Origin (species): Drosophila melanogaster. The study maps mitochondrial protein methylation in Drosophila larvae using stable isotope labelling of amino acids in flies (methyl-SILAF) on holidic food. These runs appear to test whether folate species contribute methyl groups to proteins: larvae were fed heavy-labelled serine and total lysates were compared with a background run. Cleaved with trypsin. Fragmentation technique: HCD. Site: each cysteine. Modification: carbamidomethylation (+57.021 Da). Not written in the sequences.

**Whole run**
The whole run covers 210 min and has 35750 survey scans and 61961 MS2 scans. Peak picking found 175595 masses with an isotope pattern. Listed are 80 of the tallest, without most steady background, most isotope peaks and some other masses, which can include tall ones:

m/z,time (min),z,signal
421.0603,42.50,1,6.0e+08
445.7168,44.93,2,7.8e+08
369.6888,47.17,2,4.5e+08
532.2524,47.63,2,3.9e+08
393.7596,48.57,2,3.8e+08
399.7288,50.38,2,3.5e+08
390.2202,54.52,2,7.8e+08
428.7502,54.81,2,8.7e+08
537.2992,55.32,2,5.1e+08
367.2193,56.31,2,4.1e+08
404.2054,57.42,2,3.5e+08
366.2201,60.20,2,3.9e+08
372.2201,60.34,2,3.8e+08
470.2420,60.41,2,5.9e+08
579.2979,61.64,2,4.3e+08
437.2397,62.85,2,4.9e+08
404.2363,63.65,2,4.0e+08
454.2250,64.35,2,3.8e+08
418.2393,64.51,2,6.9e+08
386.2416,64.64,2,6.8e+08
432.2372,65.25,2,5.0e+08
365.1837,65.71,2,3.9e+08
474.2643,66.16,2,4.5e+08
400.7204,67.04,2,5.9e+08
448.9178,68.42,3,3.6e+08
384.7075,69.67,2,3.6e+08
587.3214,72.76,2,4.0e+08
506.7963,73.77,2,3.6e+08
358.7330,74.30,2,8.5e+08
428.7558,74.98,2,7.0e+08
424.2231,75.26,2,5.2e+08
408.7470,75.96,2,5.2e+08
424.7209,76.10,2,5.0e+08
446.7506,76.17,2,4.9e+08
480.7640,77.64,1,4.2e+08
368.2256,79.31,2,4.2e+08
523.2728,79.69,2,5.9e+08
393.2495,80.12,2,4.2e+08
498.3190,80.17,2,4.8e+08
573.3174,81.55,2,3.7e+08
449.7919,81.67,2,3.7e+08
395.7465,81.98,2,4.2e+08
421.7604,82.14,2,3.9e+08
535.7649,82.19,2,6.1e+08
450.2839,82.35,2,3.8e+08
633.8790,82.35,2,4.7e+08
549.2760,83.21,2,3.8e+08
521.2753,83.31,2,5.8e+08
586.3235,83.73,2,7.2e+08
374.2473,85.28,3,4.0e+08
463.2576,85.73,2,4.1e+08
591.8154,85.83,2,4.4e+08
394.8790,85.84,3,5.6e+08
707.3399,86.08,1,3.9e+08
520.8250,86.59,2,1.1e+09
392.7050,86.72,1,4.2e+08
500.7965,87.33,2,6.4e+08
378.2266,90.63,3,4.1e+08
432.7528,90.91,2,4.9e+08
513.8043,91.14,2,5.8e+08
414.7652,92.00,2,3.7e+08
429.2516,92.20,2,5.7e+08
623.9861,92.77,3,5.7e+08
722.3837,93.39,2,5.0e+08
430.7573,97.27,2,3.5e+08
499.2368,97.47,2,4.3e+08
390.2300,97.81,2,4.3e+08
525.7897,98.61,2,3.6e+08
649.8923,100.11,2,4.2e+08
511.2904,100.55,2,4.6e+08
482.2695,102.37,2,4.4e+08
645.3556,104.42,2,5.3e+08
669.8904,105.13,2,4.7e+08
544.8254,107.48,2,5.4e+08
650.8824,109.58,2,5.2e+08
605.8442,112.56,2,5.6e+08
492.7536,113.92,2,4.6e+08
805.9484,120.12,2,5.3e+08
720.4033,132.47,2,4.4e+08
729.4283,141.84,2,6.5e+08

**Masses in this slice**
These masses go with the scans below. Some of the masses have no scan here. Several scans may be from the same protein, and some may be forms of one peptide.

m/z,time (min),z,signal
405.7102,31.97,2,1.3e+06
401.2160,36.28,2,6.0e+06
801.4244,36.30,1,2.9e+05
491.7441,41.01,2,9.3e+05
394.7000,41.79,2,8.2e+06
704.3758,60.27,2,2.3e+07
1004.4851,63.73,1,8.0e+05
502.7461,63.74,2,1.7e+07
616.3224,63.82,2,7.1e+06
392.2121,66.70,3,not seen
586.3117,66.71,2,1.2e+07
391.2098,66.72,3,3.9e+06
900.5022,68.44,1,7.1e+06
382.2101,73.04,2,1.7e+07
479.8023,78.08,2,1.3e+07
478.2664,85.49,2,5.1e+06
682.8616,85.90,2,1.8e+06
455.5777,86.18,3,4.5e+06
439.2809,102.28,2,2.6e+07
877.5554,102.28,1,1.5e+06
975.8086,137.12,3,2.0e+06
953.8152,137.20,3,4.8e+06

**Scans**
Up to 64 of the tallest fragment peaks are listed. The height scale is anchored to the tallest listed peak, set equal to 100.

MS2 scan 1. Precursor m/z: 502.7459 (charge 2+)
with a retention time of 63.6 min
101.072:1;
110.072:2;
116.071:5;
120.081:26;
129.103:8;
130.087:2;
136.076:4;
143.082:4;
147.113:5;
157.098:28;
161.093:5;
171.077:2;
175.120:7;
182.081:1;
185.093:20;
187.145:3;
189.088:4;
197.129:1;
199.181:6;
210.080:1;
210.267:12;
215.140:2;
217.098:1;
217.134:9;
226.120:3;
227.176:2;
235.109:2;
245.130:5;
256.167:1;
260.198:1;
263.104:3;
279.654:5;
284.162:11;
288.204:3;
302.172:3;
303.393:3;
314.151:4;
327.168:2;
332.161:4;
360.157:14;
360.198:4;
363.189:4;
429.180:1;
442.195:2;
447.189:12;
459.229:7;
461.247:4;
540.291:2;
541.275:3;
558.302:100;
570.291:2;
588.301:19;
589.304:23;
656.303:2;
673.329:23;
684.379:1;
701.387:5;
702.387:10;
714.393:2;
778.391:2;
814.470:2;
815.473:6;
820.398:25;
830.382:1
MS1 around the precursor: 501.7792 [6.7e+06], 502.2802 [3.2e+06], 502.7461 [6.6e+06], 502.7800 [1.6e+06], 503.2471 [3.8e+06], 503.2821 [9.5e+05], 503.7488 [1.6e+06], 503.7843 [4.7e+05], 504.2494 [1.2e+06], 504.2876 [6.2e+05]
Ranking:
#1 SPFDPTGQR (99%)
Ion assignments: 175.12 [y1+], 360.20 [y3+], 461.25 [y4+], 558.30 [y5+], 279.65 [y5++], 673.33 [y6+], 820.40 [y7+], 459.23 [y8++], 185.09 [b2+], 332.16 [b3+], 447.19 [b4+], 540.29 [y5-H2O+], 541.28 [y5-NH3+], 656.30 [y6-NH3+], 314.15 [b3-H2O+], 429.18 [b4-H2O+], 157.10 [a2+], 217.13 [internal PF-CO], 235.11 [internal FD-CO], 245.13 [internal PF], 263.10 [internal FD], 360.16 [internal PFD], 101.07 [Q immonium], 120.08 [F immonium]
Probable second peptide in the scan: STILPQTDK, 2+, precursor 501.78. Ions: 147.11 [y1+], 189.09 [b2+], 302.17 [b3+], 363.19 [y3+], 588.30 [y5+], 701.39 [y6+], 814.47 [y7+]

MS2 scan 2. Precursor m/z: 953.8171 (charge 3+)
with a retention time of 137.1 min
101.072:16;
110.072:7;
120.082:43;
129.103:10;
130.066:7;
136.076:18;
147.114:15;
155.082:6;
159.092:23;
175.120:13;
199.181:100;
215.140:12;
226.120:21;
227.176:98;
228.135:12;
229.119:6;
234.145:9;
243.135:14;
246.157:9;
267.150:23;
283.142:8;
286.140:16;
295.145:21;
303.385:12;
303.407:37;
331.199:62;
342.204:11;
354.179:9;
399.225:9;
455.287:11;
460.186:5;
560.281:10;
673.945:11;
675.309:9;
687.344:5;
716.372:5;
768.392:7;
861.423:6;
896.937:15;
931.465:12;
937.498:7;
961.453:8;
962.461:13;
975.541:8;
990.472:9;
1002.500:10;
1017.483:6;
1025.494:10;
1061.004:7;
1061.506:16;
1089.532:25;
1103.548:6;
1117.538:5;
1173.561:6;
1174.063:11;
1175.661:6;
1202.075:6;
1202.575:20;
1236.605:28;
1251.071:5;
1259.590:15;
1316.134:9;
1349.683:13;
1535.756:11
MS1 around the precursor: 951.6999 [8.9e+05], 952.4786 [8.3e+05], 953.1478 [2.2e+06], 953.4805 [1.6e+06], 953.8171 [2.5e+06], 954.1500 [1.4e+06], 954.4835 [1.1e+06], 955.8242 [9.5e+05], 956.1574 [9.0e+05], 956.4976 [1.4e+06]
Ranking:
#1 LLLDGPQAQEAADWLFSANTNRDPSK as its M+2 isotope (99%)
Ion assignments: 147.11 [y1+], 234.15 [y2+], 331.20 [y3+], 716.37 [y6+], 931.47 [y8+], 1002.50 [y9+], 1089.53 [y10+], 1236.61 [y11+], 1349.68 [y12+], 1535.76 [y13+], 768.39 [y13++], 861.42 [y15++], 896.94 [y16++], 961.45 [y17++], 1025.49 [y18++], 1061.00 [y19++], 1173.56 [y21++], 1202.08 [y22++], 1259.59 [y23++], 1316.13 [y24++], 227.18 [b2+], 455.29 [b4+], 129.10 [y1-H2O+], 1251.07 [y23-NH3++], 199.18 [a2+], 155.08 [internal GP], 226.12 [internal PQ], 229.12 [internal LD], 283.14 [internal GPQ], 286.14 [internal LDG], 342.20 [internal LLD], 354.18 [internal GPQA], 399.23 [internal LLDG], 101.07 [Q immonium], 120.08 [F immonium], 159.09 [W immonium], 1061.51 [y19++ iso1], 1174.06 [y21++ iso1], 1202.58 [y22++ iso1]

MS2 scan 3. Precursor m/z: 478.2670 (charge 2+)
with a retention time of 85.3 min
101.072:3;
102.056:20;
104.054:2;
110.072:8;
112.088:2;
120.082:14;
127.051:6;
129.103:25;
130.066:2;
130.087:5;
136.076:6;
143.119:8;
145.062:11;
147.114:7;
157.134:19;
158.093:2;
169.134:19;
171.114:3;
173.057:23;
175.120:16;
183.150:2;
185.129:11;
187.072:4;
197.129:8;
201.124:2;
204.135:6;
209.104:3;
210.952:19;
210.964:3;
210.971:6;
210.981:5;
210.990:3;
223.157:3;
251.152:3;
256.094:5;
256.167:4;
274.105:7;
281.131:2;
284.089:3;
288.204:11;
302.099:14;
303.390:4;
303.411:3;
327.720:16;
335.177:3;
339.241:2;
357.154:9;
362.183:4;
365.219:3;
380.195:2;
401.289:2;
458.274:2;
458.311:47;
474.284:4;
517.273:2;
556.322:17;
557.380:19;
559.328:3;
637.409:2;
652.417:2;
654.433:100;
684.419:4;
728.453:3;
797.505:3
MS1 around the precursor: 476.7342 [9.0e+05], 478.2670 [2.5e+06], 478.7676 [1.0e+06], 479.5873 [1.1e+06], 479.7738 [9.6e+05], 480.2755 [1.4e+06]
Ranking:
#1 N[+0.9840]GEPVGILR (98%)
Ion assignments: 175.12 [y1+], 288.20 [y2+], 401.29 [y3+], 458.31 [y4+], 557.38 [y5+], 654.43 [y6+], 327.72 [y6++], 173.06 [b2+], 302.10 [b3+], 158.09 [y1-NH3+], 637.41 [y6-NH3+], 284.09 [b3-H2O+], 145.06 [a2+], 274.11 [a3+], 143.12 [internal GI-CO], 169.13 [internal PV-CO], 171.11 [internal GI], 187.07 [internal GE], 197.13 [internal PV], 102.06 [E immonium], 112.09 [R-NH3 immonium]

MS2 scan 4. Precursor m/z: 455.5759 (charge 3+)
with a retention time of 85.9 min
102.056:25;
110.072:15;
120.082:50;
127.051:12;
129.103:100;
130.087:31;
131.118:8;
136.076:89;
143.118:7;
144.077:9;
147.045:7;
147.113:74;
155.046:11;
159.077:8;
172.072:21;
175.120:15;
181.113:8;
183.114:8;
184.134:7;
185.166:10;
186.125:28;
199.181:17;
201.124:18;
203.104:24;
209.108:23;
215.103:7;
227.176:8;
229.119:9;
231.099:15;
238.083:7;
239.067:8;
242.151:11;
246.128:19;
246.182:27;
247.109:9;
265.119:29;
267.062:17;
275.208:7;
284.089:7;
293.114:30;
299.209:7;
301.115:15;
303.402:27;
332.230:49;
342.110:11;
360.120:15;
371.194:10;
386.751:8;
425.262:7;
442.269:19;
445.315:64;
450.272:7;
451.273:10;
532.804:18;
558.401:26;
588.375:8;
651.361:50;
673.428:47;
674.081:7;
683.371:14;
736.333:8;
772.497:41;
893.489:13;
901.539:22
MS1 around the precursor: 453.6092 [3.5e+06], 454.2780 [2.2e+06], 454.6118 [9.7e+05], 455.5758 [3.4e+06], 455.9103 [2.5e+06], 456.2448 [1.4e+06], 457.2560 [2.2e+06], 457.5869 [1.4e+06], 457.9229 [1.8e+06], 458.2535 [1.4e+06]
Ranking:
#1 NGEYEVDILGKK (99%)
Ion assignments: 147.11 [y1+], 275.21 [y2+], 332.23 [y3+], 445.32 [y4+], 558.40 [y5+], 673.43 [y6+], 772.50 [y7+], 386.75 [y7++], 901.54 [y8+], 451.27 [y8++], 532.80 [y9++], 172.07 [b2+], 301.12 [b3+], 129.10 [y1-H2O+], 130.09 [y1-NH3+], 442.27 [y8-H2O++], 155.05 [b2-NH3+], 284.09 [b3-NH3+], 144.08 [a2+], 186.13 [internal GK], 199.18 [internal IL-CO], 201.12 [internal EV-CO], 215.10 [internal VD], 227.18 [internal IL], 229.12 [internal EV], 265.12 [internal EY-CO], 293.11 [internal EY], 299.21 [internal LGK], 102.06 [E immonium], 136.08 [Y immonium]

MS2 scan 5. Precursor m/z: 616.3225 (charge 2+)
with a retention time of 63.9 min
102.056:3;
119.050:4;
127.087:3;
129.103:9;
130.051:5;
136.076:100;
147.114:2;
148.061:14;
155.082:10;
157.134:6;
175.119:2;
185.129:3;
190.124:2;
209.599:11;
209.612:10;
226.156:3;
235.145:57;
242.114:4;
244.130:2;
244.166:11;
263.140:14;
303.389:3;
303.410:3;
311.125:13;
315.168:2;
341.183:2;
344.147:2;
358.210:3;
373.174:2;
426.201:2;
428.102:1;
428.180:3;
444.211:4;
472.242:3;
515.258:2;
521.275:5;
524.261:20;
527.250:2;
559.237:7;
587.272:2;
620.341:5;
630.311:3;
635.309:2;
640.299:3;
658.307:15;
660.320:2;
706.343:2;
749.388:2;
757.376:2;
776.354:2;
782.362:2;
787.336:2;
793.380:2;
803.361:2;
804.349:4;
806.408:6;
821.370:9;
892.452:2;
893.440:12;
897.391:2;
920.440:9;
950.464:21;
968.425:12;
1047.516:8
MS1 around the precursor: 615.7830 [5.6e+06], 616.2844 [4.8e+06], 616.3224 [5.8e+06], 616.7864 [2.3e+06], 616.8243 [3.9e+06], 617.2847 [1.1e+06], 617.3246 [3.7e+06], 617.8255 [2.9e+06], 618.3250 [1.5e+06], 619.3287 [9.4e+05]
Ranking:
#1 LAPGSGEVYNPK (99%)
Ion assignments: 147.11 [y1+], 244.17 [y2+], 358.21 [y3+], 521.28 [y4+], 620.34 [y5+], 749.39 [y6+], 806.41 [y7+], 893.44 [y8+], 950.46 [y9+], 1047.52 [y10+], 524.26 [y10++], 185.13 [b2+], 129.10 [y1-H2O+], 226.16 [y2-H2O+], 341.18 [y3-NH3+], 515.26 [y10-H2O++], 157.13 [a2+], 127.09 [internal PG-CO], 155.08 [internal PG], 235.15 [internal VY-CO], 242.11 [internal PGS], 263.14 [internal VY], 373.17 [internal SGEV], 428.18 [internal PGSGE], 527.25 [internal PGSGEV], 102.06 [E immonium], 136.08 [Y immonium]

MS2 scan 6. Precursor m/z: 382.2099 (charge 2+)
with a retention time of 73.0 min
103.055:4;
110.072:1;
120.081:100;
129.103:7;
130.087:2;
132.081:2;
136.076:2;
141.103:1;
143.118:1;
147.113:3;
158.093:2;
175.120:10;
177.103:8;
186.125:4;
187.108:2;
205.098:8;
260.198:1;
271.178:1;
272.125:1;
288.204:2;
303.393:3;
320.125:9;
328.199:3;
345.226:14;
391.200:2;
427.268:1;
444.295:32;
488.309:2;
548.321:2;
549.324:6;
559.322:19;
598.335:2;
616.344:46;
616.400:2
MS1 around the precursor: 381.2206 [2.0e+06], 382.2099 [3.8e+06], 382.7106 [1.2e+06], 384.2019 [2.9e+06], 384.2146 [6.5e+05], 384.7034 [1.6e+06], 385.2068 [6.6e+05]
Ranking:
#1 FGDVGLR (99%)
Ion assignments: 175.12 [y1+], 288.20 [y2+], 345.23 [y3+], 444.30 [y4+], 559.32 [y5+], 616.34 [y6+], 205.10 [b2+], 320.13 [b3+], 158.09 [y1-NH3+], 271.18 [y2-NH3+], 328.20 [y3-NH3+], 427.27 [y4-NH3+], 598.34 [y6-H2O+], 177.10 [a2+], 272.13 [internal GDV], 120.08 [F immonium]

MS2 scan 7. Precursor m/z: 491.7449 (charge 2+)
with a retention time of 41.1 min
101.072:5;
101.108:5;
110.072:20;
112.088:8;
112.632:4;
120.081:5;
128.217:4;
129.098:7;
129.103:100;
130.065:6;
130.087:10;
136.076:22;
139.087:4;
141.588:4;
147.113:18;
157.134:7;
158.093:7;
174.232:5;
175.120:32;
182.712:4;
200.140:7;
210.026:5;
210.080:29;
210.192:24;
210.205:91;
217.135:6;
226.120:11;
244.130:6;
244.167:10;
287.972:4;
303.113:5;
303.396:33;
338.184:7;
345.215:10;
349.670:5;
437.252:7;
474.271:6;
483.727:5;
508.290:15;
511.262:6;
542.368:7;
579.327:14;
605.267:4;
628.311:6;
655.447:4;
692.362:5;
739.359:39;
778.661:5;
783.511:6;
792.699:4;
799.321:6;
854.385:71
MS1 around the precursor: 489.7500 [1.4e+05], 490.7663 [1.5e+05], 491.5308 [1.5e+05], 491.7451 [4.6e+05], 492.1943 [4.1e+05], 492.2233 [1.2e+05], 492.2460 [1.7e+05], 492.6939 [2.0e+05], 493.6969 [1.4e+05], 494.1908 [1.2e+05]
Ranking:
#1 KDCAAVYR (99%)
Ion assignments: 175.12 [y1+], 338.18 [y2+], 437.25 [y3+], 508.29 [y4+], 579.33 [y5+], 739.36 [y6+], 854.39 [y7+], 244.13 [b2+], 158.09 [y1-NH3+], 226.12 [b2-H2O+], 101.11 [a1+], 303.11 [internal CAA], 112.09 [R-NH3 immonium], 136.08 [Y immonium]

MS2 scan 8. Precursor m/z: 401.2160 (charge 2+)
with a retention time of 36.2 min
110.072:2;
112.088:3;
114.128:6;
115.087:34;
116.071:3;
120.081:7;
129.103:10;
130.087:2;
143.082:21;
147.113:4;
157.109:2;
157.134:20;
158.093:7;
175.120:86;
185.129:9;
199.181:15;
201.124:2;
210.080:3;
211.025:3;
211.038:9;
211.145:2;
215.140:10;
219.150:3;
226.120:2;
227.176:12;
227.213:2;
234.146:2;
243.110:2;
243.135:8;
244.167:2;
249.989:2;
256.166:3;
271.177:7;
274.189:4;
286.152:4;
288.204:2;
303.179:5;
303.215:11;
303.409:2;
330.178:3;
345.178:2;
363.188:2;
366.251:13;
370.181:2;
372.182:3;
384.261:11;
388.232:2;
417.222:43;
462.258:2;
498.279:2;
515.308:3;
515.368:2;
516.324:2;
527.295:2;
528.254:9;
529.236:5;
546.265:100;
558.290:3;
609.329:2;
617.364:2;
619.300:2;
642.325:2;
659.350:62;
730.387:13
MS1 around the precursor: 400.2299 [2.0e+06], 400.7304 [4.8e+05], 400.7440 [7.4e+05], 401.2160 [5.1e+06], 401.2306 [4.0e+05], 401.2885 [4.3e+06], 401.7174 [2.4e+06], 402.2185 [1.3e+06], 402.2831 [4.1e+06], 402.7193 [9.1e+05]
Ranking:
#1 AAIENQR (99%)
Ion assignments: 175.12 [y1+], 303.18 [y2+], 417.22 [y3+], 546.27 [y4+], 659.35 [y5+], 330.18 [y5++], 730.39 [y6+], 143.08 [b2+], 256.17 [b3+], 157.11 [y1-H2O+], 158.09 [y1-NH3+], 286.15 [y2-NH3+], 528.25 [y4-H2O+], 529.24 [y4-NH3+], 642.33 [y5-NH3+], 115.09 [a2+], 157.13 [internal AI-CO], 185.13 [internal AI], 215.14 [internal IE-CO], 243.11 [internal NQ], 243.14 [internal IE], 112.09 [R-NH3 immonium]

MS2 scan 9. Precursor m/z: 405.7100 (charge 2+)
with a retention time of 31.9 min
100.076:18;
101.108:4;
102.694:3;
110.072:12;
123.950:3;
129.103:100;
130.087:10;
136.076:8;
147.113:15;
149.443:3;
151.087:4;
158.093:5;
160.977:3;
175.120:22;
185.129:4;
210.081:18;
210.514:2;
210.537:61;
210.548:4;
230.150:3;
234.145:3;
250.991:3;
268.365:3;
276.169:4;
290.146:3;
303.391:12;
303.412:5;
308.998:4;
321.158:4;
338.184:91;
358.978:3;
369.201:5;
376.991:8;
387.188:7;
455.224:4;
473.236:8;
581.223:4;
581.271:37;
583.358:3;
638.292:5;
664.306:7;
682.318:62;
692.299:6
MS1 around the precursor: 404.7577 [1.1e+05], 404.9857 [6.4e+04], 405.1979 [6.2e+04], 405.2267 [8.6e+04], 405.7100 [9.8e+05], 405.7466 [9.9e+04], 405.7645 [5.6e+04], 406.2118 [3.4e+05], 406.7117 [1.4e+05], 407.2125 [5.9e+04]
Ranking:
#1 KTGADYR (75%)
#2 another sequence or form (25%)
Ion assignments: 175.12 [y1+], 338.18 [y2+], 581.27 [y5+], 682.32 [y6+], 230.15 [b2+], 473.24 [b5+], 158.09 [y1-NH3+], 321.16 [y2-NH3+], 664.31 [y6-H2O+], 455.22 [b5-H2O+], 101.11 [a1+], 136.08 [Y immonium]

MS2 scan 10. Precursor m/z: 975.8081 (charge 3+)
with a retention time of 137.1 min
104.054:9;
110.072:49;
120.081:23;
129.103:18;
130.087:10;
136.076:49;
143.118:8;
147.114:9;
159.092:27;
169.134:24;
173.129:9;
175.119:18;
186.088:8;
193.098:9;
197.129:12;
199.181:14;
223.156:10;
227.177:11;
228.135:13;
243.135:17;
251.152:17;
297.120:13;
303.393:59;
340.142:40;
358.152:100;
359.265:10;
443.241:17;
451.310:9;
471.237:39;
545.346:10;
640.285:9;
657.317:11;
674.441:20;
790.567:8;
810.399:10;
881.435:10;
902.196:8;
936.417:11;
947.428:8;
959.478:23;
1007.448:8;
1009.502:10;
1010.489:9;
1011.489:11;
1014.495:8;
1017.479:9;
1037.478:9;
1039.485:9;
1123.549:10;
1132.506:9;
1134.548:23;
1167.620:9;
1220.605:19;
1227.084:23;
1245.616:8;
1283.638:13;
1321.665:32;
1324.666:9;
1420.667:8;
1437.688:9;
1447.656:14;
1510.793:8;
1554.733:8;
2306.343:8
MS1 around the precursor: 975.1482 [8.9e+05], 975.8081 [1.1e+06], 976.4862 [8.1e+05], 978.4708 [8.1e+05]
Ranking:
#1 GYHLWSFDLRPDDTPLEAGLGFTCR as its M+2 isotope (99%)
Ion assignments: 175.12 [y1+], 640.29 [y5+], 810.40 [y7+], 881.44 [y8+], 1010.49 [y9+], 1123.55 [y10+], 1220.61 [y11+], 1321.67 [y12+], 959.48 [y17++], 1227.08 [y21++], 1283.64 [y22++], 358.15 [b3+], 471.24 [b4+], 657.32 [b5+], 340.14 [b3-H2O+], 193.10 [a2+], 443.24 [a4+], 223.16 [internal HL-CO], 228.14 [internal GLG], 243.14 [internal LE], 251.15 [internal HL], 110.07 [H immonium], 120.08 [F immonium], 136.08 [Y immonium], 159.09 [W immonium], 1011.49 [y9+ iso1]

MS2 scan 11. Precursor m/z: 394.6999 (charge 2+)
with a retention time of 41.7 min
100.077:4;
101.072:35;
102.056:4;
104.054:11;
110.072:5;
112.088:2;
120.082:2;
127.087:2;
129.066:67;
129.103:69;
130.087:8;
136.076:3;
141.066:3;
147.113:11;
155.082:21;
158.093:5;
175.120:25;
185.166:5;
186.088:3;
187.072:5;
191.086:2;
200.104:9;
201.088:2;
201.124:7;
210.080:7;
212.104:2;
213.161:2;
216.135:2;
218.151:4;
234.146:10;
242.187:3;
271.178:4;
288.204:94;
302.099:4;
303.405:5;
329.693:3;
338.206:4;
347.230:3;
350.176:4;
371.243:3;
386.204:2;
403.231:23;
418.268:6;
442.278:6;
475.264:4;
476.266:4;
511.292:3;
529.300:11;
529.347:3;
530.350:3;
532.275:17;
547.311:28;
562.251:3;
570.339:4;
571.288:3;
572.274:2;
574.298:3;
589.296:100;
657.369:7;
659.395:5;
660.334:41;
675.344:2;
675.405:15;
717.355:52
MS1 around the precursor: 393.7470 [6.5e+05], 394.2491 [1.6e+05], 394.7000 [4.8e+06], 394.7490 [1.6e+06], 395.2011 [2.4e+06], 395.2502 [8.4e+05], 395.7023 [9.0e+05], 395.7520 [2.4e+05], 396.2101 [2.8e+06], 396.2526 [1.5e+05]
Ranking:
#1 AGAGEDLR (99%)
Ion assignments: 175.12 [y1+], 288.20 [y2+], 403.23 [y3+], 532.28 [y4+], 589.30 [y5+], 660.33 [y6+], 717.36 [y7+], 129.07 [b2+], 200.10 [b3+], 158.09 [y1-NH3+], 271.18 [y2-NH3+], 386.20 [y3-NH3+], 571.29 [y5-H2O+], 572.27 [y5-NH3+], 350.18 [y7-H2O++], 101.07 [a2+], 186.09 [internal GAG], 187.07 [internal GE], 302.10 [internal GED], 102.06 [E immonium], 112.09 [R-NH3 immonium]

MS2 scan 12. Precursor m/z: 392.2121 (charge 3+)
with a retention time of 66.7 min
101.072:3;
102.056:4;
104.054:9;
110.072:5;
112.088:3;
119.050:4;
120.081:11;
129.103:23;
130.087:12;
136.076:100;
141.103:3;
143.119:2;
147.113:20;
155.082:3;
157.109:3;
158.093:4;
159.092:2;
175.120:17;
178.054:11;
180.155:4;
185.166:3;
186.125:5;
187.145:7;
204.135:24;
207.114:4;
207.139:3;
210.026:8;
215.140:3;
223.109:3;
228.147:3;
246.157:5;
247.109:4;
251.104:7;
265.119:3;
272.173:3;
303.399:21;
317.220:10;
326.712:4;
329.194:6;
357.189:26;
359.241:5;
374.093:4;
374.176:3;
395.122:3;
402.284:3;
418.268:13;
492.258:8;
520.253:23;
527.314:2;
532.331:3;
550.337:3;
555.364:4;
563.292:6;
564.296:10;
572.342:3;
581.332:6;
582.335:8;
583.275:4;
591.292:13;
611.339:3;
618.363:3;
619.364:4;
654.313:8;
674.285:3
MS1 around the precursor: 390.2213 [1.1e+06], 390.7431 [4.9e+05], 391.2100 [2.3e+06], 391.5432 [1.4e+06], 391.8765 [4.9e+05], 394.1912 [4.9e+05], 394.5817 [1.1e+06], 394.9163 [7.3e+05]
Ranking:
#1 RAEYAYTLGK as its M+3 isotope (99%)
Ion assignments: 147.11 [y1+], 204.14 [y2+], 317.22 [y3+], 418.27 [y4+], 581.33 [y5+], 228.15 [b2+], 357.19 [b3+], 520.25 [b4+], 591.29 [b5+], 129.10 [y1-H2O+], 130.09 [y1-NH3+], 186.13 [y2-H2O+], 329.19 [a3+], 492.26 [a4+], 187.15 [internal TL-CO], 215.14 [internal TL], 247.11 [internal YT-H2O], 265.12 [internal YT], 102.06 [E immonium], 112.09 [R-NH3 immonium], 136.08 [Y immonium], 582.34 [y5+ iso1]

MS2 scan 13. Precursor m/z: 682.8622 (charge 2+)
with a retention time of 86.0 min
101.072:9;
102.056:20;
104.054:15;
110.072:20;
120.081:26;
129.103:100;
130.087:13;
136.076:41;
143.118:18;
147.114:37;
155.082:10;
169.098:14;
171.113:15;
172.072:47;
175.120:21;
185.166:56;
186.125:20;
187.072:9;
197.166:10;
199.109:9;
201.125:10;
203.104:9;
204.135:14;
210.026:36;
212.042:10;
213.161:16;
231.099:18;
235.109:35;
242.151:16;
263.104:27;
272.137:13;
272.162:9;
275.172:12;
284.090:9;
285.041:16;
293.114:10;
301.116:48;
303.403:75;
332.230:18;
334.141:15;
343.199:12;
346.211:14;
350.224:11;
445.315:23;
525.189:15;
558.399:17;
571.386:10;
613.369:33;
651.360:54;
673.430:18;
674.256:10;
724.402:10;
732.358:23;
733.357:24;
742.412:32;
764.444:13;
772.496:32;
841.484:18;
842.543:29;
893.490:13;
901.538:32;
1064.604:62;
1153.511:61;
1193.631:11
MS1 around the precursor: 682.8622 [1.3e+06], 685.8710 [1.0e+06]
The same neutral mass as scan 4, at another charge and at about the same time. Shared peaks include scan 4's b3+, y1+, y3+, y4+, y5+, y6+, y7+ and y8+.
Ranking:
#1 NGEYEVDILGKK (98%)
Ion assignments: 147.11 [y1+], 332.23 [y3+], 445.32 [y4+], 558.40 [y5+], 673.43 [y6+], 772.50 [y7+], 901.54 [y8+], 1064.60 [y9+], 172.07 [b2+], 301.12 [b3+], 129.10 [y1-H2O+], 130.09 [y1-NH3+], 284.09 [b3-NH3+], 102.06 [E immonium], 136.08 [Y immonium]

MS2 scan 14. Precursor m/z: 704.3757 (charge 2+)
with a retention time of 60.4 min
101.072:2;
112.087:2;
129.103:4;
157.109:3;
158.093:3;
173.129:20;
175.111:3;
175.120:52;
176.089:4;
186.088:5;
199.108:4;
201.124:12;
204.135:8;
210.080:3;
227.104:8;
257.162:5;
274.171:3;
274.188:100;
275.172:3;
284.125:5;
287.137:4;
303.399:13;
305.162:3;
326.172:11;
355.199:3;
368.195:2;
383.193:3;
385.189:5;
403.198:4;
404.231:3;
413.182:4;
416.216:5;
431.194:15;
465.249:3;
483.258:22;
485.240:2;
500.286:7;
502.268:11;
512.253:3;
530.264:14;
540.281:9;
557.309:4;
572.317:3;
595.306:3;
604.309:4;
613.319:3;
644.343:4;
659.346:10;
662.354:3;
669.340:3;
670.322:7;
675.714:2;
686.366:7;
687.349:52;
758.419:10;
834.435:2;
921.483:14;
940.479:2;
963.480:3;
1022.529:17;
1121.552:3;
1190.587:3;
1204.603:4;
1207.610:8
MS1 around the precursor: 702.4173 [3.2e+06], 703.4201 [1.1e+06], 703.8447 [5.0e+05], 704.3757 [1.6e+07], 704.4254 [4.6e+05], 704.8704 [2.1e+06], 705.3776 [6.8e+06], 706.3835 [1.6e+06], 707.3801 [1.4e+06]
Ranking:
#1 SLGQTYVSRPDGK (90%)
Ion assignments: 204.14 [y2+], 416.22 [y4+], 572.32 [y5+], 659.35 [y6+], 758.42 [y7+], 921.48 [y8+], 1022.53 [y9+], 1207.61 [y11+], 604.31 [y11++], 201.12 [b2+], 1204.60 [b11+], 129.10 [y1-H2O+], 1190.59 [y11-NH3+], 595.31 [y11-H2O++], 368.20 [b4-H2O+], 173.13 [a2+], 287.14 [internal GQT], 101.07 [Q immonium], 112.09 [R-NH3 immonium]

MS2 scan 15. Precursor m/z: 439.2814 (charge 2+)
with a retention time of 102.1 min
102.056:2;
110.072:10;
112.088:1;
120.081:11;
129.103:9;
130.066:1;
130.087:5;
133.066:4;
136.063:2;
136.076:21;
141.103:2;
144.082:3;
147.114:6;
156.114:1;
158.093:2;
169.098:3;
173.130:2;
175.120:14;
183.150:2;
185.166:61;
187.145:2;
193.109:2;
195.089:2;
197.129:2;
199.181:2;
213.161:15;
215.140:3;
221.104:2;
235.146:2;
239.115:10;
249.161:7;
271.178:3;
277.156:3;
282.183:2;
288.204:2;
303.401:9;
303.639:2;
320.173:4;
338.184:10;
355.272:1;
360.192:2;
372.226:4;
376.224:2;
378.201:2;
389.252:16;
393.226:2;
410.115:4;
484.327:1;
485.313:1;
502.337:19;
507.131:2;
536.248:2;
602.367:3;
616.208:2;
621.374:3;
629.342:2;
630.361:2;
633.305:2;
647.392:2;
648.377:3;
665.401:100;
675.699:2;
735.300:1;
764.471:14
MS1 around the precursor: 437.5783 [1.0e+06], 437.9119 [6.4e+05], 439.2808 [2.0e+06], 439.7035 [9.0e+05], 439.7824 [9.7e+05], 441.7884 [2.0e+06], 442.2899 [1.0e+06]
Ranking:
#1 LVYLTLR (99%)
Ion assignments: 175.12 [y1+], 288.20 [y2+], 389.25 [y3+], 502.34 [y4+], 665.40 [y5+], 764.47 [y6+], 213.16 [b2+], 376.22 [b3+], 158.09 [y1-NH3+], 271.18 [y2-NH3+], 372.23 [y3-NH3+], 484.33 [y4-H2O+], 485.31 [y4-NH3+], 647.39 [y5-H2O+], 648.38 [y5-NH3+], 185.17 [a2+], 187.15 [internal LT-CO], 197.13 [internal LT-H2O], 215.14 [internal LT], 249.16 [internal YL-CO], 277.16 [internal YL], 360.19 [internal YLT-H2O], 378.20 [internal YLT], 112.09 [R-NH3 immonium], 136.08 [Y immonium]

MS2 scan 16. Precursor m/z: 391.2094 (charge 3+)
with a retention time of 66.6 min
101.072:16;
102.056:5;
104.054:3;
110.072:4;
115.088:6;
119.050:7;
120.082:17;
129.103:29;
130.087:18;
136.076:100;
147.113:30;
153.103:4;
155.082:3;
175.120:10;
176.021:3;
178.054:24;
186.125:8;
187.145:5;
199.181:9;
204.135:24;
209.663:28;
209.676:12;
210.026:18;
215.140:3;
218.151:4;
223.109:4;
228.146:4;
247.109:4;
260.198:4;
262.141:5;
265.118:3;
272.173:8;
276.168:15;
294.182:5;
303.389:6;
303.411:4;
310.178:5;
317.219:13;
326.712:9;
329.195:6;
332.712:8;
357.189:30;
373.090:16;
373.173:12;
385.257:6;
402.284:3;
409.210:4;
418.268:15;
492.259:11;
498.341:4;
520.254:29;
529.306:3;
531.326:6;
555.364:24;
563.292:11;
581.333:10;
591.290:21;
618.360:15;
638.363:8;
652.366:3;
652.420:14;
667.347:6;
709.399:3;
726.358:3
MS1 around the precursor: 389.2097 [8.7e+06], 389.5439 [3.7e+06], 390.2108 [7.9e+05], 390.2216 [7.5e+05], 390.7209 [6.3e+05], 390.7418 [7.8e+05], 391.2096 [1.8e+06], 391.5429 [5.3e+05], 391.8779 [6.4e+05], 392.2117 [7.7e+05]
Ranking:
#1 RAEYAYTLGK (99%)
Ion assignments: 147.11 [y1+], 204.14 [y2+], 317.22 [y3+], 418.27 [y4+], 581.33 [y5+], 652.37 [y6+], 228.15 [b2+], 357.19 [b3+], 520.25 [b4+], 591.29 [b5+], 129.10 [y1-H2O+], 130.09 [y1-NH3+], 186.13 [y2-H2O+], 329.20 [a3+], 492.26 [a4+], 563.29 [a5+], 187.15 [internal TL-CO], 215.14 [internal TL], 247.11 [internal YT-H2O], 265.12 [internal YT], 102.06 [E immonium], 136.08 [Y immonium]

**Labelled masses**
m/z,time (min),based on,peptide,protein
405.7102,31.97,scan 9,KTGADYR (uncertain),"FI21471p1 (T2FFP0), if the peptide is right"
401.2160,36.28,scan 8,AAIENQR,FI21471p1 (T2FFP0)
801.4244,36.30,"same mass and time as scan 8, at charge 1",AAIENQR,FI21471p1 (T2FFP0)
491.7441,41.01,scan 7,KDCAAVYR,FI21471p1 (T2FFP0)
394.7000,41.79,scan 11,AGAGEDLR,FI21471p1 (T2FFP0)
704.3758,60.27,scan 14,SLGQTYVSRPDGK,FI21471p1 (T2FFP0)
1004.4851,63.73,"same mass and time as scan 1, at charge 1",SPFDPTGQR,FI21471p1 (T2FFP0)
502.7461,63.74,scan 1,SPFDPTGQR,FI21471p1 (T2FFP0)
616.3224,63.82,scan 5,LAPGSGEVYNPK,FI21471p1 (T2FFP0)
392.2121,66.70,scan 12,RAEYAYTLGK as its M+3 isotope,FI21471p1 (T2FFP0)
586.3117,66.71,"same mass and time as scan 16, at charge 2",RAEYAYTLGK,FI21471p1 (T2FFP0)
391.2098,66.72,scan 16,RAEYAYTLGK,FI21471p1 (T2FFP0)
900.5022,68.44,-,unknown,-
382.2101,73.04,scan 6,FGDVGLR,FI21471p1 (T2FFP0)
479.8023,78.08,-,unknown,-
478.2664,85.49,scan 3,N[+0.9840]GEPVGILR,FI21471p1 (T2FFP0)
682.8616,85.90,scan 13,NGEYEVDILGKK,FI21471p1 (T2FFP0)
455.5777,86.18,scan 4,NGEYEVDILGKK,FI21471p1 (T2FFP0)
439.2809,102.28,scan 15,LVYLTLR,FI21471p1 (T2FFP0)
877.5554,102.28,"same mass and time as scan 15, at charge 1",LVYLTLR,FI21471p1 (T2FFP0)
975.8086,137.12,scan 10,GYHLWSFDLRPDDTPLEAGLGFTCR as its M+2 isotope,FI21471p1 (T2FFP0)
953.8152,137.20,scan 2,LLLDGPQAQEAADWLFSANTNRDPSK as its M+2 isotope,FI21471p1 (T2FFP0)

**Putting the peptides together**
- Scans 1, 2, 3, 4, 5, 6, 7, 8, 10, 11, 12, 13, 14, 15 and 16: 13 peptides of FI21471p1 (CG6385-RA, T2FFP0). These scans cover residues 562-587, 609-620, 699-705, 724-731, 736-743, 758-782, 792-798, 806-812, 826-857, 866-877 and 886-894 of its 907 residues. Scan 9 may belong here too.